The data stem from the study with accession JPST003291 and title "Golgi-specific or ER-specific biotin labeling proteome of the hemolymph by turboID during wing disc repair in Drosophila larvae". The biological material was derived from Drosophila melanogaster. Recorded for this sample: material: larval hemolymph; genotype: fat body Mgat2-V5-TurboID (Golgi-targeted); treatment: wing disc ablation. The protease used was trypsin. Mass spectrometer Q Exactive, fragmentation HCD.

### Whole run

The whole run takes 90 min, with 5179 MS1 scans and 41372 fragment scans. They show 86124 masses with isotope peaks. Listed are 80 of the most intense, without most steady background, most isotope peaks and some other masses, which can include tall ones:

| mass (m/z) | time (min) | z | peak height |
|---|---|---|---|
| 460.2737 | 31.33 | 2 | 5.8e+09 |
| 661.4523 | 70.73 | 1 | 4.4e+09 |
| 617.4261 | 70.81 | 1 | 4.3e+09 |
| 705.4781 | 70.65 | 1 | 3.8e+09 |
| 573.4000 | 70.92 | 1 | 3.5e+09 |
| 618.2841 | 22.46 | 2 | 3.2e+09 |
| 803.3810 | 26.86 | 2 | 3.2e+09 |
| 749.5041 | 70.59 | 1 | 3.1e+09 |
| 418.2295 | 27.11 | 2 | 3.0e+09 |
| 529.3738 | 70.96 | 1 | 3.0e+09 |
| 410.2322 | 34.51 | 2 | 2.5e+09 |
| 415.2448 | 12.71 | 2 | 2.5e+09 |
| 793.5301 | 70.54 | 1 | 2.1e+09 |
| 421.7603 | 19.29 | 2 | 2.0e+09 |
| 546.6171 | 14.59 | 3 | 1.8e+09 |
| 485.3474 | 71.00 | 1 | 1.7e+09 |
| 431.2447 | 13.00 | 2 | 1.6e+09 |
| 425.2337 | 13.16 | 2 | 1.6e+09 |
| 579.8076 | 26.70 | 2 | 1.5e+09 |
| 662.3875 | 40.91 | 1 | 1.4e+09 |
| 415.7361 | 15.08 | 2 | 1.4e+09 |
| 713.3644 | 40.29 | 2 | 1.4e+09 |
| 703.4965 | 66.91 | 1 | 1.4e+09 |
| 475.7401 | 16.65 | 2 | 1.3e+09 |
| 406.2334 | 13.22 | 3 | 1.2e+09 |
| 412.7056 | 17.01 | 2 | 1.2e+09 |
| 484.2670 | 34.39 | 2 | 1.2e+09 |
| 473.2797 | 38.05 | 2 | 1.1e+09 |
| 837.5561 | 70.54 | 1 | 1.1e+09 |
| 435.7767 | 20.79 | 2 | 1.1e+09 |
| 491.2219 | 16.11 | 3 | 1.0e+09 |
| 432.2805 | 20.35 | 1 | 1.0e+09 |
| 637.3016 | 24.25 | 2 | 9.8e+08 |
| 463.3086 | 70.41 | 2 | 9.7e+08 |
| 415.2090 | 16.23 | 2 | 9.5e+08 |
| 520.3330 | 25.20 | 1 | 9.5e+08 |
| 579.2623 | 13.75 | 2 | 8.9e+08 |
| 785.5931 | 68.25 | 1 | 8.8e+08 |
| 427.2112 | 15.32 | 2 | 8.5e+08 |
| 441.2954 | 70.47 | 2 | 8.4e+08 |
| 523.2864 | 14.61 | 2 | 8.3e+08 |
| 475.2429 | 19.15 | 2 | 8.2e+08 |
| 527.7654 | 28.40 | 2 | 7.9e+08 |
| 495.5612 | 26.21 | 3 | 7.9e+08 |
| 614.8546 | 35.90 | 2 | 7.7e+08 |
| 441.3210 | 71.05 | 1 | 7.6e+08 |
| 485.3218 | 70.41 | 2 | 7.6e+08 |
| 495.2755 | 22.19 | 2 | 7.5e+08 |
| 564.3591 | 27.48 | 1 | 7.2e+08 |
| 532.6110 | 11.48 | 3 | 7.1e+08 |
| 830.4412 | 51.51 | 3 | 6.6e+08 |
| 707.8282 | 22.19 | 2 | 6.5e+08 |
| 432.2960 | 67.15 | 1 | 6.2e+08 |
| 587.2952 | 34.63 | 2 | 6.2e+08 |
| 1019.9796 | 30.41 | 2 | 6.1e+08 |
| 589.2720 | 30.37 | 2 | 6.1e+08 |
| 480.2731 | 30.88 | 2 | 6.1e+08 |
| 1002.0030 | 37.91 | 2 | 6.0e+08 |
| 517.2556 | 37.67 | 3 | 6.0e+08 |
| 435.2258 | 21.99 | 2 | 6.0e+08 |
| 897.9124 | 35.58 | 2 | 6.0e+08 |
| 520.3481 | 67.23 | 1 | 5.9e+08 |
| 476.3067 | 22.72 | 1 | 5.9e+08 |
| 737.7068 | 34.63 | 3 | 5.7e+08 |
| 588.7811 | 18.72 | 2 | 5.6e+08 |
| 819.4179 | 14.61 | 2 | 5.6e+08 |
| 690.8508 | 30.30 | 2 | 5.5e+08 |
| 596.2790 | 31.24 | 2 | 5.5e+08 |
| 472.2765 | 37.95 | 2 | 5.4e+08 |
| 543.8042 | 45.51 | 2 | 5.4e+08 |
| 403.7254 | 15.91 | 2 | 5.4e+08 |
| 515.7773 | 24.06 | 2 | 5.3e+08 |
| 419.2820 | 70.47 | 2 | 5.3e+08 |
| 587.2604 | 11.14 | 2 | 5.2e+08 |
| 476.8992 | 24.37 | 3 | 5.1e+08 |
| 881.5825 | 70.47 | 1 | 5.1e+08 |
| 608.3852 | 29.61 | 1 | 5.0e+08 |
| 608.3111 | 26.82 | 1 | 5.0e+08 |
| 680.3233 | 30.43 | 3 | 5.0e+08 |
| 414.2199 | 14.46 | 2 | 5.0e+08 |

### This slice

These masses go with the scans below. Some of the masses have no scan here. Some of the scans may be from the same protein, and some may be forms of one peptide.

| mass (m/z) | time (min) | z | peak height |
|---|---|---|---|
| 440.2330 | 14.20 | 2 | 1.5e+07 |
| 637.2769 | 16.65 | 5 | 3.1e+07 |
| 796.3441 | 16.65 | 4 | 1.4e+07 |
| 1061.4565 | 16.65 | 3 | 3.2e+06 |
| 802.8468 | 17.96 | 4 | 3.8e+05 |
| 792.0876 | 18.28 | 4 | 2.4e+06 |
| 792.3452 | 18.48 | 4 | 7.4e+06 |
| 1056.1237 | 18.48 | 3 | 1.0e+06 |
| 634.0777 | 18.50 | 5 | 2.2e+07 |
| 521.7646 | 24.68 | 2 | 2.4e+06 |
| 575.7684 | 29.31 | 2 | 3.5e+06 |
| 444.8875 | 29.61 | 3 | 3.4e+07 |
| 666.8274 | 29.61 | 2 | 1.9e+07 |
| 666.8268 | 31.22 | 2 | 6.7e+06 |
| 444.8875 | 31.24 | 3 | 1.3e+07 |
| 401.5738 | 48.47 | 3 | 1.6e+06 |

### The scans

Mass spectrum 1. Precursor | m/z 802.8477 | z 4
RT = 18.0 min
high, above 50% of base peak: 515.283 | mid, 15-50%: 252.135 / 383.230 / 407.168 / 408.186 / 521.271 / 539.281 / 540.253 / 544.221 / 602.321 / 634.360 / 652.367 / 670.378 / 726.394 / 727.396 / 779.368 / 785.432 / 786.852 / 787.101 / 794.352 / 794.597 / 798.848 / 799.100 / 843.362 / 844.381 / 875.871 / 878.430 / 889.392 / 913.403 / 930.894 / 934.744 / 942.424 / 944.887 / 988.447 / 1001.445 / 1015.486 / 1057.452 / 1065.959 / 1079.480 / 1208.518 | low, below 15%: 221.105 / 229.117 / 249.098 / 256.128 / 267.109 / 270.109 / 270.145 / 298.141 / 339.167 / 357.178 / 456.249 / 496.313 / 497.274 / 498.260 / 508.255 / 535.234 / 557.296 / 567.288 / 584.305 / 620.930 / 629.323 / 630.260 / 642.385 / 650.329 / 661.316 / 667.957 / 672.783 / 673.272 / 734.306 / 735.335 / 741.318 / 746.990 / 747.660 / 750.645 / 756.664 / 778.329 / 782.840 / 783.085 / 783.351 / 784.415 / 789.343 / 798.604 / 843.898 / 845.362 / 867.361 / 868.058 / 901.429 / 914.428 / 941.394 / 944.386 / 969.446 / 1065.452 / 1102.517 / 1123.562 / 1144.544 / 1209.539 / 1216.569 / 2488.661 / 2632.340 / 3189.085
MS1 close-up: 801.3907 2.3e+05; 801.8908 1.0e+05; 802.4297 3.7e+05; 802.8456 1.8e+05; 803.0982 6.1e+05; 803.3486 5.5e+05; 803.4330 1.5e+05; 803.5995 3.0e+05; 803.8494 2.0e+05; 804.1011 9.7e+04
Ion assignments: {"567.288": "y4", "843.362": "y6 +EM(+15.99)", "942.424": "y7 +V", "1079.480": "y8 +H", "540.253": "y8++", "1208.518": "y9 +E", "661.316": "y10++ +I", "794.352": "y12++ +EH", "1001.445": "y15++ +HNY", "667.957": "y15+++", "1065.959": "y16++ +E", "756.664": "y17+++ +H", "934.744": "y21+++", "270.109": "b2 +(+26.02)-EN", "407.168": "b3 +H", "544.221": "b4 +H", "778.329": "b6 +SF", "941.394": "b7 +Y", "672.783": "b10++ +HEH", "944.386": "b14++", "1065.452": "b16++ +IE", "789.343": "b18+++ +HV", "650.329": "y5-CH4SO", "779.368": "y6-CH4SO", "878.430": "y7-CH4SO", "508.255": "y8-CH4SO++", "1144.544": "y9-CH4SO", "969.446": "y15-CH4SO++", "1057.452": "y16-NH3++", "786.852": "precursor-CH4SO++++", "798.604": "precursor-NH3++++", "787.101": "precursor-CH4SO++++ 13C", "798.848": "precursor-NH3++++ 13C", "799.100": "precursor-NH3++++ 13C2", "944.887": "b14++ 13C"}
Leading candidate: (+26.02)-ENHHSFYHEHNYEHIEHVEM(+15.99)YTQR (85%)

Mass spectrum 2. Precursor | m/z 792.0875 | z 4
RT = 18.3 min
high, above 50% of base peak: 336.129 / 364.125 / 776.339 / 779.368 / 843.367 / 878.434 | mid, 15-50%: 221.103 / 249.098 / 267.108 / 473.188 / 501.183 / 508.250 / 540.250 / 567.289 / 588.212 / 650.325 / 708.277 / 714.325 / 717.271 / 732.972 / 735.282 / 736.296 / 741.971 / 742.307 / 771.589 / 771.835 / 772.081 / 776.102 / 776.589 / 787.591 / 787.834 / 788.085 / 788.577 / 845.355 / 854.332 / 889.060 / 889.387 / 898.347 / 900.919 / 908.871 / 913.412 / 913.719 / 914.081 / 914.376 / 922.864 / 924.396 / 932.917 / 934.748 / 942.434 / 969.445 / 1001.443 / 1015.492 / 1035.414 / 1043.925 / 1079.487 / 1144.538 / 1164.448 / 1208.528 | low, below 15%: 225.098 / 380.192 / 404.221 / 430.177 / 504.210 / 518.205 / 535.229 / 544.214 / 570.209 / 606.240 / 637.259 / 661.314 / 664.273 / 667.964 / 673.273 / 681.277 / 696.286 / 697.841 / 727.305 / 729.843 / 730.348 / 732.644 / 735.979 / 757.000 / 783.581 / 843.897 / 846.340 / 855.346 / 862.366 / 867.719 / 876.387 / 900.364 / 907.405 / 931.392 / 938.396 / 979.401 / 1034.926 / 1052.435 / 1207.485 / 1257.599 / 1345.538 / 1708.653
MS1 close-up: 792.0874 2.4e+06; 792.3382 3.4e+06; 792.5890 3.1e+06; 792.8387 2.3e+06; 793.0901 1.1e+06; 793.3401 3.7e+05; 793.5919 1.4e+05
Compared with scan 1, this peptide measures about 43.04 Da lighter. The peaks in common include that scan's y7, y8, y8++, y9, y10++, y15++, y15+++ and y21+++. Shifted by that mass, divided by the ion's charge: that scan's b3 to 364.125, b4 to 501.183, b6 to 735.282, b7 to 898.347, b14++ to 922.864.
Ion assignments: {"404.221": "y3 +TQR", "567.289": "y4 +Y", "714.325": "y5 +M(+15.99)", "843.367": "y6 +E", "942.434": "y7 +V", "1079.487": "y8 +H", "540.250": "y8++", "1208.528": "y9 +E", "661.314": "y10++ +I", "729.843": "y11++ +H", "932.917": "y14++ +NYE", "1001.443": "y15++ +H", "667.964": "y15+++", "889.060": "y20+++", "934.748": "y21+++ +H", "364.125": "b3 +EN(-17.03)H", "501.183": "b4 +H", "588.212": "b5 +S", "735.282": "b6 +F", "898.347": "b7 +Y", "1035.414": "b8 +H", "518.205": "b8++", "1164.448": "b9 +E", "708.277": "b11++ +HN", "854.332": "b13++ +YE", "922.864": "b14++ +H", "979.401": "b15++ +I", "1043.925": "b16++ +E", "696.286": "b16+++", "741.971": "b17+++ +H", "650.325": "y5-CH4SO", "779.368": "y6-CH4SO", "878.434": "y7-CH4SO", "1015.492": "y8-CH4SO", "508.250": "y8-CH4SO++", "1144.538": "y9-CH4SO", "697.841": "y11-CH4SO++", "900.919": "y14-CH4SO++", "924.396": "y14-NH3++", "969.445": "y15-CH4SO++", "570.209": "b5-H2O", "717.271": "b6-H2O", "1034.926": "b16-H2O++", "336.129": "a3", "473.188": "a4", "787.591": "precursor-H2O++++", "787.834": "precursor-NH3++++", "225.098": "internal HS", "249.098": "internal HE-H2O", "267.108": "internal HE", "380.192": "internal EHI", "535.229": "internal HSFY", "544.214": "internal EHNY", "730.348": "y11++ 13C", "742.307": "b17+++ 13C", "788.085": "precursor-NH3++++ 13C", "889.387": "y20+++ 13C"}
Leading candidate: EN(-17.03)HHSFYHEHNYEHIEHVEM(+15.99)YTQR (70%)

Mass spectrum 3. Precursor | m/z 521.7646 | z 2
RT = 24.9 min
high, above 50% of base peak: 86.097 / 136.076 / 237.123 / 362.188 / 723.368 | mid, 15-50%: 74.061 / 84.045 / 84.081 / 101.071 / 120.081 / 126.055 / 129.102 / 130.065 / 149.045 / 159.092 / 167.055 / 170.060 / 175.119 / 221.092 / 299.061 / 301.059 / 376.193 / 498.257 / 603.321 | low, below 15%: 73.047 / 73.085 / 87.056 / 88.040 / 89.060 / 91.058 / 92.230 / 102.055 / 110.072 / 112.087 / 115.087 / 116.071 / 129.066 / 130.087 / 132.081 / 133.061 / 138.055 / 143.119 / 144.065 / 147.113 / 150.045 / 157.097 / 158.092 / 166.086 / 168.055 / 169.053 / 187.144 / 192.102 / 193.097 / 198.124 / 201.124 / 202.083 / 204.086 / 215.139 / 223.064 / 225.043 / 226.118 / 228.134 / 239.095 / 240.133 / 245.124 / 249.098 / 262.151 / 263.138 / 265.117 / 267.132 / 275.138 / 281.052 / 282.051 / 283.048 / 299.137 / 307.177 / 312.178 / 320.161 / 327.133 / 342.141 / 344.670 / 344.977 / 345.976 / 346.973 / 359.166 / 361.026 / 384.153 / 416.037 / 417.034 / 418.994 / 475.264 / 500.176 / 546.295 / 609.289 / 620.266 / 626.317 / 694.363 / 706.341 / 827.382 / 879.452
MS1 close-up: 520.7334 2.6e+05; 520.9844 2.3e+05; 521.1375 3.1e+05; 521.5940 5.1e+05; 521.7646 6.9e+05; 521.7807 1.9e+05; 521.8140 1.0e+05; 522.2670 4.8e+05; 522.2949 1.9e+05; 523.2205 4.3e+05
Ion assignments: {"175.119": "y1 +R", "312.178": "y2 +H", "498.257": "y3 +W", "626.317": "y4 +Q", "723.368": "y5 +P", "362.188": "y5++", "879.452": "y7 +GV", "221.092": "b2 +YG", "320.161": "b3 +V", "158.092": "y1-NH3", "609.289": "y4-NH3", "706.341": "y5-NH3", "193.097": "a2", "84.045": "Q-NH3 immonium", "101.071": "Q immonium", "110.072": "H immonium", "112.087": "R-NH3 immonium", "136.076": "Y immonium", "159.092": "W immonium"}
Leading candidate: YGVPQWHR (99%)

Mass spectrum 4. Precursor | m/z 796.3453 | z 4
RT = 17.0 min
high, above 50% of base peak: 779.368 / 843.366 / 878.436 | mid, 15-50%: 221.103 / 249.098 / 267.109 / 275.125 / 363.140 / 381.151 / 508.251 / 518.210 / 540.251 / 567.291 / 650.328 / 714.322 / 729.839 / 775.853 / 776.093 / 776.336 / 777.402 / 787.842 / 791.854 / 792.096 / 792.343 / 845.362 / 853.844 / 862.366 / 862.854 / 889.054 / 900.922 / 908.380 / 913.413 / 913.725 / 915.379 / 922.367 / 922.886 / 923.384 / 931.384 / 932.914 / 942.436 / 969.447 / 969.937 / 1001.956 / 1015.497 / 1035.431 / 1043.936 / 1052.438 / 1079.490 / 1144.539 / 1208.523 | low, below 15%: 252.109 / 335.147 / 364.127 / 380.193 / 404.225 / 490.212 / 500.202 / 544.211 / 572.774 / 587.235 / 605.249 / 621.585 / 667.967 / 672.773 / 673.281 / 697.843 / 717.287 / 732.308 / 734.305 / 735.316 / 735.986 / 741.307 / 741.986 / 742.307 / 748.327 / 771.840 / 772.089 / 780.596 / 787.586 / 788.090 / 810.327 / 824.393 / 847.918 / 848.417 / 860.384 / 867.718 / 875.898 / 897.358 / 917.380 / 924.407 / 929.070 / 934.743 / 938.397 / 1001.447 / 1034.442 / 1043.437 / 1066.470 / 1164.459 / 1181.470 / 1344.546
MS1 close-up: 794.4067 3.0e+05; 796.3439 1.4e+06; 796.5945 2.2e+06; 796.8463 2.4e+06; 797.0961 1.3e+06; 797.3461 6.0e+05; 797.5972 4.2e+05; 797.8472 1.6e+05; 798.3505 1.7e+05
Compared with scan 1, the neutral mass is about 26.01 Da lighter. Recurring here: scan 1's y6, y7, y8, y8++, y9, y15++, y15+++ and y21+++. Moved by the same mass, divided by the ion's charge: that scan's b3 to 381.151, b4 to 518.210, b7 to 915.379, b14++ to 931.384.
Ion assignments: {"404.225": "y3 +TQR", "567.291": "y4 +Y", "714.322": "y5 +M(+15.99)", "843.366": "y6 +E", "942.436": "y7 +V", "1079.490": "y8 +H", "540.251": "y8++", "1208.523": "y9 +E", "729.839": "y11++ +HI", "875.898": "y13++ +YE", "932.914": "y14++ +N", "1001.447": "y15++ +H", "667.967": "y15+++", "889.054": "y20+++", "934.743": "y21+++ +H", "381.151": "b3 +ENH", "518.210": "b4 +H", "605.249": "b5 +S", "915.379": "b7 +FY", "1052.438": "b8 +H", "1181.470": "b9 +E", "862.854": "b13++", "931.384": "b14++ +H", "650.328": "y5-CH4SO", "779.368": "y6-CH4SO", "878.436": "y7-CH4SO", "1015.497": "y8-CH4SO", "508.251": "y8-CH4SO++", "1144.539": "y9-CH4SO", "697.843": "y11-CH4SO++", "900.922": "y14-CH4SO++", "969.447": "y15-CH4SO++", "363.140": "b3-H2O", "364.127": "b3-NH3", "500.202": "b4-H2O", "587.235": "b5-H2O", "734.305": "b6-H2O", "897.358": "b7-H2O", "1164.459": "b9-NH3", "853.844": "b13-H2O++", "922.367": "b14-H2O++", "1043.437": "b16-H2O++", "1043.936": "b16-NH3++", "490.212": "a4", "792.096": "precursor-NH3++++", "380.193": "internal EHI", "544.211": "internal EHNY", "792.343": "precursor-NH3++++ 13C", "1001.956": "y15++ 13C"}
Leading candidate: ENHHSFYHEHNYEHIEHVEM(+15.99)YTQR (99%)

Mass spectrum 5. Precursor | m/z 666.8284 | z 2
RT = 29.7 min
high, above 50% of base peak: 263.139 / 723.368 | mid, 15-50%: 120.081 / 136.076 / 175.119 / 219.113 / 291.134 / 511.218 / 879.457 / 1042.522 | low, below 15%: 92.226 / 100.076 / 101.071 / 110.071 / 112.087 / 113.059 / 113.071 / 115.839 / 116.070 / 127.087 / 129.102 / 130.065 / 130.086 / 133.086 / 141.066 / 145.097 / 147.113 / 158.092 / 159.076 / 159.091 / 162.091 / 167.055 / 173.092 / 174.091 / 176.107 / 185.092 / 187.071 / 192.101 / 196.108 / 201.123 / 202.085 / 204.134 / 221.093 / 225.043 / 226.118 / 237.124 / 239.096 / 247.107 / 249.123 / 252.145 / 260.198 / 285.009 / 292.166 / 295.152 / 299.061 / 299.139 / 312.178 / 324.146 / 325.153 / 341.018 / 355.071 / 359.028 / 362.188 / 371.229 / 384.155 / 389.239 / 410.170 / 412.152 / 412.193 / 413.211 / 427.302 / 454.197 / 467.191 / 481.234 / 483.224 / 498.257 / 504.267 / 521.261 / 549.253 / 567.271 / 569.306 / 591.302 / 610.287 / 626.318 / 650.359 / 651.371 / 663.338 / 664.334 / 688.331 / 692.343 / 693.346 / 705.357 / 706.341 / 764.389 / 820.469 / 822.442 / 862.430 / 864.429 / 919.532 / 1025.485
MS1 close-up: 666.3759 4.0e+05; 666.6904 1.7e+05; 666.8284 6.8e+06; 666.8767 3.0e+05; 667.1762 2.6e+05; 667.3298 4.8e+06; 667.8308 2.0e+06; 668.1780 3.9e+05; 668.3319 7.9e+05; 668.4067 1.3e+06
Relative to scan 3, this peptide measures about 290.13 Da heavier. The peaks in common include that scan's y1, y2, y3, y4, y5, y5++ and y7. Shifted by that mass: that scan's b2 to 511.218 (b4 here), b3 to 610.287 (b5 here).
Ion assignments: {"175.119": "y1 +R", "312.178": "y2 +H", "498.257": "y3 +W", "626.318": "y4 +Q", "723.368": "y5 +P", "362.188": "y5++", "822.442": "y6 +V", "879.457": "y7 +G", "1042.522": "y8 +Y", "291.134": "b2 +(+26.02)-TY", "454.197": "b3 +Y", "511.218": "b4 +G", "610.287": "b5 +V", "158.092": "y1-NH3", "295.152": "y2-NH3", "481.234": "y3-NH3", "706.341": "y5-NH3", "862.430": "y7-NH3", "1025.485": "y8-NH3", "100.076": "a1", "263.139": "a2", "483.224": "a4", "221.093": "internal YG", "226.118": "internal PQ", "324.146": "internal WH", "384.155": "internal YYG", "549.253": "internal PQWH", "101.071": "Q immonium", "110.071": "H immonium", "112.087": "R-NH3 immonium", "136.076": "Y immonium", "159.091": "W immonium"}
Leading candidate: (+26.02)-TYYGVPQWHR (85%)

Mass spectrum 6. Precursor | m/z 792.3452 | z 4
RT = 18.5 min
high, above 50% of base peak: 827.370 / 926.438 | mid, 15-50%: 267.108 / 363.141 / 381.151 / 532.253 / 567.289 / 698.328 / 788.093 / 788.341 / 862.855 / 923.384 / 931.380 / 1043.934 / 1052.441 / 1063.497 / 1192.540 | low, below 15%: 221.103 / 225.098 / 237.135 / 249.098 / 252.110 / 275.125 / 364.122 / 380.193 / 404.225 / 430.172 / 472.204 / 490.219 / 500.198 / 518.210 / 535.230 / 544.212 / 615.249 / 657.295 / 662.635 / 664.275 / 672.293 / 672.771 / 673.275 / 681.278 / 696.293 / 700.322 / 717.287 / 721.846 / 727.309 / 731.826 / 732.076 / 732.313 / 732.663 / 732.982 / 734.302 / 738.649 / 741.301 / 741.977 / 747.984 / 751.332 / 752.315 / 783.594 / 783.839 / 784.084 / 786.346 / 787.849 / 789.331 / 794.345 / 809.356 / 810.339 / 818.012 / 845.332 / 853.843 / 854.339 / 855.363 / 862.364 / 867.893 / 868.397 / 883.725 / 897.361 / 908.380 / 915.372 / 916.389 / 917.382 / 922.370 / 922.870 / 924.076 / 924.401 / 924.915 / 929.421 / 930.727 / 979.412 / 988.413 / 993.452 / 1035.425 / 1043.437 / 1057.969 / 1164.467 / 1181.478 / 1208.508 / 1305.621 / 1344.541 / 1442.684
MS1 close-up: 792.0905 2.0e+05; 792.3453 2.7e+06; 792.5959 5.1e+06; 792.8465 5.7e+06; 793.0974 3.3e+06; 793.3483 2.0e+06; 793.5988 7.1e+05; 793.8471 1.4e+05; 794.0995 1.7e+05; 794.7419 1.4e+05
Relative to scan 4, the neutral mass is about 16.00 Da lighter. Recurring here: that scan's b4, b7, b8, b9, b13++, b14++, y3 and y4. Moved by the same mass, divided by the ion's charge: scan 4's y5 to 698.328, y6 to 827.370, y7 to 926.438, y8 to 1063.497, y8++ to 532.253.
Ion assignments: {"404.225": "y3 +TQR", "567.289": "y4 +Y", "698.328": "y5 +M", "827.370": "y6 +E", "926.438": "y7 +V", "1063.497": "y8 +H", "532.253": "y8++", "1192.540": "y9 +E", "1305.621": "y10 +I", "1442.684": "y11 +H", "721.846": "y11++", "867.893": "y13++ +YE", "924.915": "y14++ +N", "993.452": "y15++ +H", "662.635": "y15+++", "1057.969": "y16++ +E", "751.332": "y17+++ +H", "883.725": "y20+++ +SFY", "381.151": "b3 +ENH", "518.210": "b4 +H", "752.315": "b6 +SF", "915.372": "b7 +Y", "1052.441": "b8 +H", "1181.478": "b9 +E", "862.855": "b13++", "931.380": "b14++ +H", "809.356": "y6-H2O", "810.339": "y6-NH3", "363.141": "b3-H2O", "364.122": "b3-NH3", "500.198": "b4-H2O", "734.302": "b6-H2O", "897.361": "b7-H2O", "853.843": "b13-H2O++", "854.339": "b13-NH3++", "922.370": "b14-H2O++", "922.870": "b14-NH3++", "979.412": "b15-NH3++", "1043.437": "b16-H2O++", "1043.934": "b16-NH3++", "490.219": "a4", "787.849": "precursor-H2O++++", "788.093": "precursor-NH3++++", "225.098": "internal HS", "237.135": "internal HV", "249.098": "internal HE-H2O", "252.110": "internal NH", "267.108": "internal HE", "275.125": "internal HH", "380.193": "internal EHI", "430.172": "internal YHE", "535.230": "internal HSFY", "544.212": "internal EHNY", "788.341": "precursor-NH3++++ 13C", "868.397": "y13++ 13C"}
Leading candidate: ENHHSFYHEHNYEHIEHVEMYTQR (99%)

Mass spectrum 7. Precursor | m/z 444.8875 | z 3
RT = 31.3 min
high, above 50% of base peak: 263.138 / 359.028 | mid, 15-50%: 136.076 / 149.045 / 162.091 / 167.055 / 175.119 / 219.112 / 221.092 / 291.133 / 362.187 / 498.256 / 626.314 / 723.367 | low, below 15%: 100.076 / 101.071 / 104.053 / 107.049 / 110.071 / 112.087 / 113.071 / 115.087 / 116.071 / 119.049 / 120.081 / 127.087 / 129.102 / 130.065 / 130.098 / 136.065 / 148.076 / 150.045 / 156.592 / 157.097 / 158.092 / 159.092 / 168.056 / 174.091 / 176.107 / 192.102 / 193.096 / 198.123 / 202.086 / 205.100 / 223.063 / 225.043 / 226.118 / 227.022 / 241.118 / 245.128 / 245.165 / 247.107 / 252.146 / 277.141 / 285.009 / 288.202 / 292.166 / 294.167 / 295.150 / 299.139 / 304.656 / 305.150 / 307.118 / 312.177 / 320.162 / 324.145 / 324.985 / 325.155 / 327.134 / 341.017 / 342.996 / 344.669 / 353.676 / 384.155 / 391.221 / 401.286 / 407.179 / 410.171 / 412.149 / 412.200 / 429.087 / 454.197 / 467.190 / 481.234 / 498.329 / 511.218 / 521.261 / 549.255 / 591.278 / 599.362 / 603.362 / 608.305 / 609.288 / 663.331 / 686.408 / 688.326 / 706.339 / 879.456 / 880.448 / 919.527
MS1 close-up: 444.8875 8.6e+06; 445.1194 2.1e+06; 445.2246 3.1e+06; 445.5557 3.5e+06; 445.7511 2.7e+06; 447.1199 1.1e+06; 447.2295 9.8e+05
Same neutral mass as scan 5, at another charge, but 2 min later. The peaks in common include scan 5's b4, y1, y2, y3, y4, y5, y5++ and y7.
Ion assignments: {"175.119": "y1 +R", "312.177": "y2 +H", "156.592": "y2++", "498.256": "y3 +W", "626.314": "y4 +Q", "723.367": "y5 +P", "362.187": "y5++", "879.456": "y7 +GV", "291.133": "b2 +(+26.02)-TY", "454.197": "b3 +Y", "511.218": "b4 +G", "158.092": "y1-NH3", "294.167": "y2-H2O", "295.150": "y2-NH3", "481.234": "y3-NH3", "241.118": "y3-NH3++", "608.305": "y4-H2O", "609.288": "y4-NH3", "305.150": "y4-NH3++", "706.339": "y5-NH3", "353.676": "y5-NH3++", "100.076": "a1", "263.138": "a2", "129.102": "internal GV-CO", "157.097": "internal GV", "193.096": "internal YG-CO", "198.123": "internal PQ-CO", "221.092": "internal YG", "226.118": "internal PQ", "299.139": "internal YY-CO", "320.162": "internal YGV", "324.145": "internal WH", "327.134": "internal YY", "384.155": "internal YYG", "412.200": "internal PQW", "549.255": "internal PQWH", "101.071": "Q immonium", "110.071": "H immonium", "112.087": "R-NH3 immonium", "136.076": "Y immonium", "159.092": "W immonium"}
Leading candidate: (+26.02)-TYYGVPQWHR (90%)

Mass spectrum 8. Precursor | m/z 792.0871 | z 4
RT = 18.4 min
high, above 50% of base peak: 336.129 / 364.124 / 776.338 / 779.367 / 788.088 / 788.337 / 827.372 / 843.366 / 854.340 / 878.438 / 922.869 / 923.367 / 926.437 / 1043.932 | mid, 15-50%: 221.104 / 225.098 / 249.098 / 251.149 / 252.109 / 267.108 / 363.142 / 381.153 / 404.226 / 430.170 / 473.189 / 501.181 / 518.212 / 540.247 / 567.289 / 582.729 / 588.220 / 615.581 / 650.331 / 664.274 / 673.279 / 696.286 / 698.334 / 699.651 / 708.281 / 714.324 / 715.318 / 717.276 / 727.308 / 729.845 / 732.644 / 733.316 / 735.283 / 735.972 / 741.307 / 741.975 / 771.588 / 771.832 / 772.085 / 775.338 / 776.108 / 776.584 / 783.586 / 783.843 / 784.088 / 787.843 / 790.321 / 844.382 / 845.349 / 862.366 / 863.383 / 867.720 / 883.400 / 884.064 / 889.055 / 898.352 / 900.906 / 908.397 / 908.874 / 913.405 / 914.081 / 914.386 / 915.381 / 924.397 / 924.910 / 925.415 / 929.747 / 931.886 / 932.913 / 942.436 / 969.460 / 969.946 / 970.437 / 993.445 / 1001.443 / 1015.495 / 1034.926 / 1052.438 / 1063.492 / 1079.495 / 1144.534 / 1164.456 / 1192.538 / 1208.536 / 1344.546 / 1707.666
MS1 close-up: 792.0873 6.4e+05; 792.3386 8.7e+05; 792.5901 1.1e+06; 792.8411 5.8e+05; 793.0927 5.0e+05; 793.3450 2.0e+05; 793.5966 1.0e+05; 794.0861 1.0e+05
Ion assignments: -
Leading candidate: no reliable match

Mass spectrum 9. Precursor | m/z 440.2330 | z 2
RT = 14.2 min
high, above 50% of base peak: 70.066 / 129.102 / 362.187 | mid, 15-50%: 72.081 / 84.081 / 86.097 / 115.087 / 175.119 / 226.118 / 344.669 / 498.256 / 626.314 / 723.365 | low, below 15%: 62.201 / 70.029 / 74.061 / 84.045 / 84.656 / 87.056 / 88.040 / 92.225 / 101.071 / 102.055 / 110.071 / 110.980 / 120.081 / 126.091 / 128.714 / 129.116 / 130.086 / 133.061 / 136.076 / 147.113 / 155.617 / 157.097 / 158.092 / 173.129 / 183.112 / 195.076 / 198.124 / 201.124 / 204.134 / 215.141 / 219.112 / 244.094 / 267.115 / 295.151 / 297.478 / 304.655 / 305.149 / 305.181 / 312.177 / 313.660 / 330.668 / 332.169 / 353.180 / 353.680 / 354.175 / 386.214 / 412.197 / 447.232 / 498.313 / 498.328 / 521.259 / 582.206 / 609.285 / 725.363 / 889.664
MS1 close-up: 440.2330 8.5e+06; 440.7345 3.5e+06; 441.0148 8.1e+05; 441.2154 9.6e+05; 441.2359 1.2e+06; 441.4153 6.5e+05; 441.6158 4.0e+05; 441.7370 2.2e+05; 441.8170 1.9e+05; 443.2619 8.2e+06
Relative to scan 3, the neutral mass is about 163.06 Da lighter. Shared peaks include that scan's y1, y2, y3, y4, y5 and y5++. Shifted by that mass: that scan's b3 to 157.097 (b2 here).
Ion assignments: {"175.119": "y1 +R", "312.177": "y2 +H", "498.256": "y3 +W", "626.314": "y4 +Q", "313.660": "y4++", "723.365": "y5 +P", "362.187": "y5++", "157.097": "b2 +GV", "353.180": "b6++", "158.092": "y1-NH3", "295.151": "y2-NH3", "609.285": "y4-NH3", "305.149": "y4-NH3++", "129.102": "a2", "198.124": "internal PQ-CO", "226.118": "internal PQ", "412.197": "internal PQW", "70.066": "P immonium", "72.081": "V immonium", "84.045": "Q-NH3 immonium", "101.071": "Q immonium", "110.071": "H immonium"}
Leading candidate: GVPQWHR (95%)

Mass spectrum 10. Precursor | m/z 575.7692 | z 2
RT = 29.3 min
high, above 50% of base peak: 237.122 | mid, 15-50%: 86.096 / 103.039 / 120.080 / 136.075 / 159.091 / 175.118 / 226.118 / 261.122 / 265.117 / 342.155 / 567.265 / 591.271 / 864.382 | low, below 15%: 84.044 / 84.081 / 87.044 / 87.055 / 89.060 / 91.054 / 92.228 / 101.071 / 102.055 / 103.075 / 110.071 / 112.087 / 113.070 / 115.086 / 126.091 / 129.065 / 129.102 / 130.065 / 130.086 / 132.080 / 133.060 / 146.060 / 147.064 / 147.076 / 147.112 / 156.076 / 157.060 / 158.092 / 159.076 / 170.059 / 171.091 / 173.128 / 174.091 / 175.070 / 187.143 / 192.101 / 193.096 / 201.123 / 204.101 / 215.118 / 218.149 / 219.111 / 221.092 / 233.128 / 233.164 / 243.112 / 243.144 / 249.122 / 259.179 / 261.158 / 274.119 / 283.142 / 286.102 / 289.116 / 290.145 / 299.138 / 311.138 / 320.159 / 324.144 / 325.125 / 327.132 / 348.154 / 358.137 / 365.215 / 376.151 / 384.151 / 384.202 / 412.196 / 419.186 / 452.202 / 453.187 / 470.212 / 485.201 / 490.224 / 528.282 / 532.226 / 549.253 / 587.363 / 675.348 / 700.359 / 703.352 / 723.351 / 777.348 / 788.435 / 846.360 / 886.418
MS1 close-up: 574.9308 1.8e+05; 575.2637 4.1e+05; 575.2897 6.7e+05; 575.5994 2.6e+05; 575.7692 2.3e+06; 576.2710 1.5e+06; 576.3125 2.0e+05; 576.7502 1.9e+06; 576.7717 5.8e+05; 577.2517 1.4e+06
Ion assignments: {"156.076": "y1 +H", "342.155": "y2 +W", "470.212": "y3 +Q", "567.265": "y4 +P", "723.351": "y6 +GV", "886.418": "y7 +Y", "265.117": "b2 +TY", "485.201": "b4 +YG", "324.144": "y2-H2O", "452.202": "y3-H2O", "453.187": "y3-NH3", "549.253": "y4-H2O", "237.122": "a2", "320.159": "internal YGV", "384.151": "internal YYG", "412.196": "internal PQW", "84.044": "Q-NH3 immonium", "101.071": "Q immonium", "110.071": "H immonium", "136.075": "Y immonium", "159.091": "W immonium"}
Leading candidate: TYYGVPQWH (99%)

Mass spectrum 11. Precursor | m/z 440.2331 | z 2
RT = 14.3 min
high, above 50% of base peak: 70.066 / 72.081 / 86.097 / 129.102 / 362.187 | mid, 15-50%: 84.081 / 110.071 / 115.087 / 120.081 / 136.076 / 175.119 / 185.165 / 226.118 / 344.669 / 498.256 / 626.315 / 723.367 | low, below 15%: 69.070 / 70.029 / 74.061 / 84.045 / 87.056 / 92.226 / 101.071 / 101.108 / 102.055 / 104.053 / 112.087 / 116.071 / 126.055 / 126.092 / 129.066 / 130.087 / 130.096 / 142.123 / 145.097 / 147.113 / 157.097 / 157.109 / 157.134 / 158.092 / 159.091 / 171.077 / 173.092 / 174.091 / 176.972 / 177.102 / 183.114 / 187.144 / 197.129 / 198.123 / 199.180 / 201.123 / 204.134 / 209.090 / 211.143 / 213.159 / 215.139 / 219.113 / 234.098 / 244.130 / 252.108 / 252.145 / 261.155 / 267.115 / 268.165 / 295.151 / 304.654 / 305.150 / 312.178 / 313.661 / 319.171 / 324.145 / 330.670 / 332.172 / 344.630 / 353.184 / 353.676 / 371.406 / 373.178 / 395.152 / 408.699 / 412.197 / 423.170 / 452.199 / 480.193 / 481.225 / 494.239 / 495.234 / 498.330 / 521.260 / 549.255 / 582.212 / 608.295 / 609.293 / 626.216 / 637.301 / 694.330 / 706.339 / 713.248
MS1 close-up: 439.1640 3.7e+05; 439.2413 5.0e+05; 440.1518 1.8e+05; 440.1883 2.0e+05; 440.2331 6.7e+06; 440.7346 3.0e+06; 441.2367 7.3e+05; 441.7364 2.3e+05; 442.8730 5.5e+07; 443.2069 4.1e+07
The same precursor as scan 9 and at about the same time. The peaks in common include that scan's b2, y1, y2, y3, y4, y4++, y5 and y5++.
Ion assignments: {"175.119": "y1 +R", "312.178": "y2 +H", "498.256": "y3 +W", "626.315": "y4 +Q", "313.661": "y4++", "723.367": "y5 +P", "362.187": "y5++", "157.097": "b2 +GV", "157.109": "y1-H2O", "158.092": "y1-NH3", "295.151": "y2-NH3", "481.225": "y3-NH3", "609.293": "y4-NH3", "305.150": "y4-NH3++", "706.339": "y5-NH3", "353.676": "y5-NH3++", "129.102": "a2", "197.129": "internal VP", "198.123": "internal PQ-CO", "226.118": "internal PQ", "324.145": "internal WH", "412.197": "internal PQW", "549.255": "internal PQWH", "70.066": "P immonium", "72.081": "V immonium", "84.045": "Q-NH3 immonium", "101.071": "Q immonium", "110.071": "H immonium", "112.087": "R-NH3 immonium", "159.091": "W immonium"}
Leading candidate: GVPQWHR (98%)

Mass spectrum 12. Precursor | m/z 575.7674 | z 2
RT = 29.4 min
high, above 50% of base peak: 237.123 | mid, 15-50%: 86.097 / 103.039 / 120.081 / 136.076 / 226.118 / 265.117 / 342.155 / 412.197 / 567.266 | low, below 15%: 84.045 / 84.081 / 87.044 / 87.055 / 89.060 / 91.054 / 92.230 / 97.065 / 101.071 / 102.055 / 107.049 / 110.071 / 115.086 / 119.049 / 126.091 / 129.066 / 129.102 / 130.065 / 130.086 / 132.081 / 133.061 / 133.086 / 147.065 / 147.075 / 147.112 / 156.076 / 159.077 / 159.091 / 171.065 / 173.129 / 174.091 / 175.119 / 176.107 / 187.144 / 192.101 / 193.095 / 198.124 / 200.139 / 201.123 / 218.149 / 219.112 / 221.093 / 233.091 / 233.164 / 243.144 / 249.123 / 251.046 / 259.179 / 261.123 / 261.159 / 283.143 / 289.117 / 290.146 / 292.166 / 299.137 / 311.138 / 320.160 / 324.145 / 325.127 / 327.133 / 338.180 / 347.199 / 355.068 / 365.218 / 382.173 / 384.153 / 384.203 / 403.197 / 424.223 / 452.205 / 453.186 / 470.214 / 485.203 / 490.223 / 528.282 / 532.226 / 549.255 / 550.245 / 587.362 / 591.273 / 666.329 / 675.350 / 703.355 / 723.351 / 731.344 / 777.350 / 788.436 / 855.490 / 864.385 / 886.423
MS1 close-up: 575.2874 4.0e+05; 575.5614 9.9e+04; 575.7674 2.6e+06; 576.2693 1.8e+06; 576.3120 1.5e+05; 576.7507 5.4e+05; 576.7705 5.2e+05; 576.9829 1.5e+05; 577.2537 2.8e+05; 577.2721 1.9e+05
The same precursor as scan 10 and at about the same time. Recurring here: scan 10's b2, b4, y1, y2, y3, y4, y6 and y7.
Ion assignments: {"156.076": "y1 +H", "342.155": "y2 +W", "470.214": "y3 +Q", "567.266": "y4 +P", "666.329": "y5 +V", "723.351": "y6 +G", "886.423": "y7 +Y", "265.117": "b2 +TY", "485.203": "b4 +YG", "324.145": "y2-H2O", "452.205": "y3-H2O", "453.186": "y3-NH3", "549.255": "y4-H2O", "550.245": "y4-NH3", "237.123": "a2", "193.095": "internal YG-CO", "198.124": "internal PQ-CO", "221.093": "internal YG", "226.118": "internal PQ", "299.137": "internal YY-CO", "320.160": "internal YGV", "327.133": "internal YY", "384.153": "internal YYG", "412.197": "internal PQW", "84.045": "Q-NH3 immonium", "101.071": "Q immonium", "110.071": "H immonium", "136.076": "Y immonium", "159.091": "W immonium"}
Leading candidate: TYYGVPQWH (99%)

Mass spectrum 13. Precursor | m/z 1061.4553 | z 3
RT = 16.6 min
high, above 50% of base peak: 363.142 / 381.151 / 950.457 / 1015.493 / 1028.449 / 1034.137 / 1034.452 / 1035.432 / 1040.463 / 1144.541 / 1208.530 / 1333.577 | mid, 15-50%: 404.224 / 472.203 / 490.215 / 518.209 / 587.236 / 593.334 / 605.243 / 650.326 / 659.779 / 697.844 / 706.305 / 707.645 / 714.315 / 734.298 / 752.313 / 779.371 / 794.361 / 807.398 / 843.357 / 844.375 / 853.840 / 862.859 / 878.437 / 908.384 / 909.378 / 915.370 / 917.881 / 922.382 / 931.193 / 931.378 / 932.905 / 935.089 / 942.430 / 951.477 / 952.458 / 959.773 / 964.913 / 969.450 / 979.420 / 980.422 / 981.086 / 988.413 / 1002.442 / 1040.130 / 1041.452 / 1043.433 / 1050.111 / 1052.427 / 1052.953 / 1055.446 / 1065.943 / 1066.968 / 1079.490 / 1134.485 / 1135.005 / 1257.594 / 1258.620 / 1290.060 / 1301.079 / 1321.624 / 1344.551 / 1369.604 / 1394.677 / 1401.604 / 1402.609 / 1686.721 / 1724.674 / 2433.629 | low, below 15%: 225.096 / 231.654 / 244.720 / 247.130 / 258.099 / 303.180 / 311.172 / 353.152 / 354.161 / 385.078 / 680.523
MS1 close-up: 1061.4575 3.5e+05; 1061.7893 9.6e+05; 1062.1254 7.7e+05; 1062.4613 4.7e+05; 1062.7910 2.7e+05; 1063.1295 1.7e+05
Same neutral mass as scan 4, in a different charge state and at about the same time. Shared peaks include that scan's b14++, y3, y5, y6, y7, y8, y9 and y14++.
Ion assignments: {"303.180": "y2 +QR", "404.224": "y3 +T", "714.315": "y5 +M(+15.99)Y", "843.357": "y6 +E", "942.430": "y7 +V", "1079.490": "y8 +H", "1208.530": "y9 +E", "1321.624": "y10 +I", "794.361": "y12++ +EH", "932.905": "y14++ +NY", "1134.485": "y17++ +HEH", "1401.604": "y21++", "980.422": "y22+++ +H", "381.151": "b3 +ENH", "518.209": "b4 +H", "605.243": "b5 +S", "752.313": "b6 +F", "915.370": "b7 +Y", "1052.427": "b8 +H", "659.779": "b10++ +EH", "1724.674": "b13 +NYE", "931.378": "b14++ +H", "650.326": "y5-CH4SO", "878.437": "y7-CH4SO", "1015.493": "y8-CH4SO", "1144.541": "y9-CH4SO", "1394.677": "y11-CH4SO", "1369.604": "y21-CH4SO++", "363.142": "b3-H2O", "587.236": "b5-H2O", "734.298": "b6-H2O", "853.840": "b13-H2O++", "922.382": "b14-H2O++", "1043.433": "b16-H2O++", "353.152": "a3", "490.215": "a4", "1055.446": "precursor-H2O+++"}
Leading candidate: ENHHSFYHEHNYEHIEHVEM(+15.99)YTQR (99%)

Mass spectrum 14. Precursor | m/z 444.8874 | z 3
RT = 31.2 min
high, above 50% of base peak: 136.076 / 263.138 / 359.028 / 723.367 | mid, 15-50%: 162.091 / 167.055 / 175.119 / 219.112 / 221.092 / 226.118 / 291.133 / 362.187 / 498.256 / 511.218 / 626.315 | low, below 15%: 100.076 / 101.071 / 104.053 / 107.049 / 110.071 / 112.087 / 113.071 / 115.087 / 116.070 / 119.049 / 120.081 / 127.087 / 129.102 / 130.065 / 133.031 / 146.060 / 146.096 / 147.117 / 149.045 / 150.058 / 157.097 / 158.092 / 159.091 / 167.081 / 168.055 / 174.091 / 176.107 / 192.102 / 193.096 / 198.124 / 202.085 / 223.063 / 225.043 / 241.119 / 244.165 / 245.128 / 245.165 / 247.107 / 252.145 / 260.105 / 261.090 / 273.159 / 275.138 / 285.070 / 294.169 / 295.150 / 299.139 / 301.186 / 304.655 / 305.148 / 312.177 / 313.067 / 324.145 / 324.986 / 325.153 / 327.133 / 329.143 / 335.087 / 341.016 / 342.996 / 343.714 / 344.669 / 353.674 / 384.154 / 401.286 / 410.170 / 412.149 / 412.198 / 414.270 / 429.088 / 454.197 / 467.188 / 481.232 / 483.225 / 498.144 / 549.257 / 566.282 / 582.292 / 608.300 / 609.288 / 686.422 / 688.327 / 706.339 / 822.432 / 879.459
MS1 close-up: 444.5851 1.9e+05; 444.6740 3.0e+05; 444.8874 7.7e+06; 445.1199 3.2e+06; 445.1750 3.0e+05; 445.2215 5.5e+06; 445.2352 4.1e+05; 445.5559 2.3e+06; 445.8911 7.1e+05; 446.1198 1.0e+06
Same precursor as scan 7 and at about the same time. Shared peaks include scan 7's b4, y1, y2, y3, y4, y5, y5++ and y7.
Ion assignments: {"175.119": "y1 +R", "312.177": "y2 +H", "498.256": "y3 +W", "626.315": "y4 +Q", "723.367": "y5 +P", "362.187": "y5++", "822.432": "y6 +V", "879.459": "y7 +G", "291.133": "b2 +(+26.02)-TY", "454.197": "b3 +Y", "511.218": "b4 +G", "158.092": "y1-NH3", "294.169": "y2-H2O", "295.150": "y2-NH3", "481.232": "y3-NH3", "241.119": "y3-NH3++", "608.300": "y4-H2O", "609.288": "y4-NH3", "305.148": "y4-NH3++", "706.339": "y5-NH3", "353.674": "y5-NH3++", "100.076": "a1", "263.138": "a2", "483.225": "a4", "129.102": "internal GV-CO", "157.097": "internal GV", "193.096": "internal YG-CO", "198.124": "internal PQ-CO", "221.092": "internal YG", "226.118": "internal PQ", "299.139": "internal YY-CO", "324.145": "internal WH", "327.133": "internal YY", "384.154": "internal YYG", "412.198": "internal PQW", "549.257": "internal PQWH", "101.071": "Q immonium", "110.071": "H immonium", "112.087": "R-NH3 immonium", "136.076": "Y immonium", "159.091": "W immonium"}
Leading candidate: (+26.02)-TYYGVPQWHR (90%)

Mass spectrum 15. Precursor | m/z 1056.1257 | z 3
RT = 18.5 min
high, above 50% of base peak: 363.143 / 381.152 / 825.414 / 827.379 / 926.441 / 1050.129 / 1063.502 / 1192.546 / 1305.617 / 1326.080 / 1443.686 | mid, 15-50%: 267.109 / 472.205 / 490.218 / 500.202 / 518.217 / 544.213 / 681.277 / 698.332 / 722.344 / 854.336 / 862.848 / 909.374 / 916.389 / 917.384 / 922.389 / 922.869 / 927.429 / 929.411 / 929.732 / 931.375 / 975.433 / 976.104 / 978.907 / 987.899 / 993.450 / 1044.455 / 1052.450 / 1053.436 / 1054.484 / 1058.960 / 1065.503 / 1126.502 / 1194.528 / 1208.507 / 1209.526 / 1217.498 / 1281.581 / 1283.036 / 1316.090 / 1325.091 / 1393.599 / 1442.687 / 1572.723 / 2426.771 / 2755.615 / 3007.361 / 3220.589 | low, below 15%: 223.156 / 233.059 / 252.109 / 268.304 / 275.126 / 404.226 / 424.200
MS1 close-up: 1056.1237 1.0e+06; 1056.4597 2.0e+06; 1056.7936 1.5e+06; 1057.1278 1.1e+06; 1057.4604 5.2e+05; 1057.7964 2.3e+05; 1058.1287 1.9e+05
The same neutral mass as scan 6, in a different charge state and at about the same time. Recurring here: scan 6's y5, y6, y7, y8, y9, y10, y11 and y15++.
Ion assignments: {"404.226": "y3 +TQR", "698.332": "y5 +MY", "827.379": "y6 +E", "926.441": "y7 +V", "1063.502": "y8 +H", "1192.546": "y9 +E", "1305.617": "y10 +I", "1442.687": "y11 +H", "993.450": "y15++", "1126.502": "y17++ +HE", "1281.581": "y19++ +FY", "1325.091": "y20++ +S", "1393.599": "y21++ +H", "929.411": "y21+++", "381.152": "b3 +ENH", "518.217": "b4 +H", "1052.450": "b8", "862.848": "b13++", "931.375": "b14++ +H", "1316.090": "y20-H2O++", "363.143": "b3-H2O", "500.202": "b4-H2O", "854.336": "b13-NH3++", "922.869": "b14-NH3++", "978.907": "b15-H2O++", "490.218": "a4", "1050.129": "precursor-H2O+++", "252.109": "internal NH", "267.109": "internal HE", "275.126": "internal HH", "544.213": "internal EHNY", "1443.686": "y11 13C"}
Leading candidate: ENHHSFYHEHNYEHIEHVEMYTQR (99%)

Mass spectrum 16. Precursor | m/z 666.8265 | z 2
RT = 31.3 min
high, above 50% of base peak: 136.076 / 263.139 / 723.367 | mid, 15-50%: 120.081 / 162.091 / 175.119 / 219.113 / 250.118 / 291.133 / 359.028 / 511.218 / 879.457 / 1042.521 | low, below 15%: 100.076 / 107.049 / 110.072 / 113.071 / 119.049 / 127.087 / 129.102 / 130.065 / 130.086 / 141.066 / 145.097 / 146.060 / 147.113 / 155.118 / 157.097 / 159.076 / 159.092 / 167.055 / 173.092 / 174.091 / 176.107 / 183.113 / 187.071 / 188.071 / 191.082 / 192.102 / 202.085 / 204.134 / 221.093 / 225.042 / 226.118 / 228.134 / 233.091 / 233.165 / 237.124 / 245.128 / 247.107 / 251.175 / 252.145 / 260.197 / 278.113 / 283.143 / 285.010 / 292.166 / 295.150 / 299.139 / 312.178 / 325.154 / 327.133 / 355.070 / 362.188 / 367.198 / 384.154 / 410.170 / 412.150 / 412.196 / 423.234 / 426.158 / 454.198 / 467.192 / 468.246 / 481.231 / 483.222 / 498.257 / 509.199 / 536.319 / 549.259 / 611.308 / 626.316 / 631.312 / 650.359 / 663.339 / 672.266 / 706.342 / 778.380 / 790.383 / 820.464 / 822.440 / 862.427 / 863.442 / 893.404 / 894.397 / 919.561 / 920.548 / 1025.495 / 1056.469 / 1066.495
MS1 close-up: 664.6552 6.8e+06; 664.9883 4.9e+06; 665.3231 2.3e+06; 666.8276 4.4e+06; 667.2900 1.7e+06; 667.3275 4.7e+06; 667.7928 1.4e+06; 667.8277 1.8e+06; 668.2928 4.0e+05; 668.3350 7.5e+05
Same neutral mass as scan 14, in a different charge state and at about the same time. The peaks in common include that scan's y1, y2, y3, y4, y5, y5++, y6 and y7.
Ion assignments: {"175.119": "y1 +R", "312.178": "y2 +H", "498.257": "y3 +W", "626.316": "y4 +Q", "723.367": "y5 +P", "362.188": "y5++", "822.440": "y6 +V", "879.457": "y7 +G", "1042.521": "y8 +Y", "291.133": "b2 +(+26.02)-TY", "454.198": "b3 +Y", "511.218": "b4 +G", "295.150": "y2-NH3", "481.231": "y3-NH3", "706.342": "y5-NH3", "862.427": "y7-NH3", "1025.495": "y8-NH3", "100.076": "a1", "263.139": "a2", "483.222": "a4", "129.102": "internal GV-CO", "157.097": "internal GV", "221.093": "internal YG", "226.118": "internal PQ", "299.139": "internal YY-CO", "327.133": "internal YY", "384.154": "internal YYG", "412.196": "internal PQW", "549.259": "internal PQWH", "110.072": "H immonium", "136.076": "Y immonium", "159.092": "W immonium"}
Leading candidate: (+26.02)-TYYGVPQWHR (80%)

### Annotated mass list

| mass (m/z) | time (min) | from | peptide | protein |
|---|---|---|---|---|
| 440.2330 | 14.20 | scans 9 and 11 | GVPQWHR | Lsp2 |
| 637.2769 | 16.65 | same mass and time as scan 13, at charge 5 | ENHHSFYHEHNYEHIEHVEM(+15.99)YTQR | Lsp2 |
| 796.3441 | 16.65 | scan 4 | ENHHSFYHEHNYEHIEHVEM(+15.99)YTQR | Lsp2 |
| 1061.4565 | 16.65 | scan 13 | ENHHSFYHEHNYEHIEHVEM(+15.99)YTQR | Lsp2 |
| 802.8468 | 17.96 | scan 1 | (+26.02)-ENHHSFYHEHNYEHIEHVEM(+15.99)YTQR | Lsp2 |
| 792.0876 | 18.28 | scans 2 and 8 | EN(-17.03)HHSFYHEHNYEHIEHVEM(+15.99)YTQR (uncertain) | Lsp2, if the peptide is right |
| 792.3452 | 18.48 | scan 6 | ENHHSFYHEHNYEHIEHVEMYTQR | Lsp2 |
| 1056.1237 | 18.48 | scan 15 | ENHHSFYHEHNYEHIEHVEMYTQR | Lsp2 |
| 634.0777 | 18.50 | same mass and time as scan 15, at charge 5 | ENHHSFYHEHNYEHIEHVEMYTQR | Lsp2 |
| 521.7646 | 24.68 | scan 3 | YGVPQWHR | Lsp2 |
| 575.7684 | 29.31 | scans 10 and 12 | TYYGVPQWH | Lsp2 |
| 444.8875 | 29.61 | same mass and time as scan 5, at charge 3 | (+26.02)-TYYGVPQWHR | Lsp2 |
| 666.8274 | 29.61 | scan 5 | (+26.02)-TYYGVPQWHR | Lsp2 |
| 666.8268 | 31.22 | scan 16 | (+26.02)-TYYGVPQWHR (uncertain) | Lsp2, if the peptide is right |
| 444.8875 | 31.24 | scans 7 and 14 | (+26.02)-TYYGVPQWHR | Lsp2 |
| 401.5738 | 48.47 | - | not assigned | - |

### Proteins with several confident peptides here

- Scans 1, 3, 4, 5, 6, 7, 9, 10, 11, 12, 13, 14 and 15: 5 peptides of Larval serum protein 2 (Lsp2, Q24388). These scans cover residues 301-334 of its 701 residues. Scans 2 and 16 may belong here too.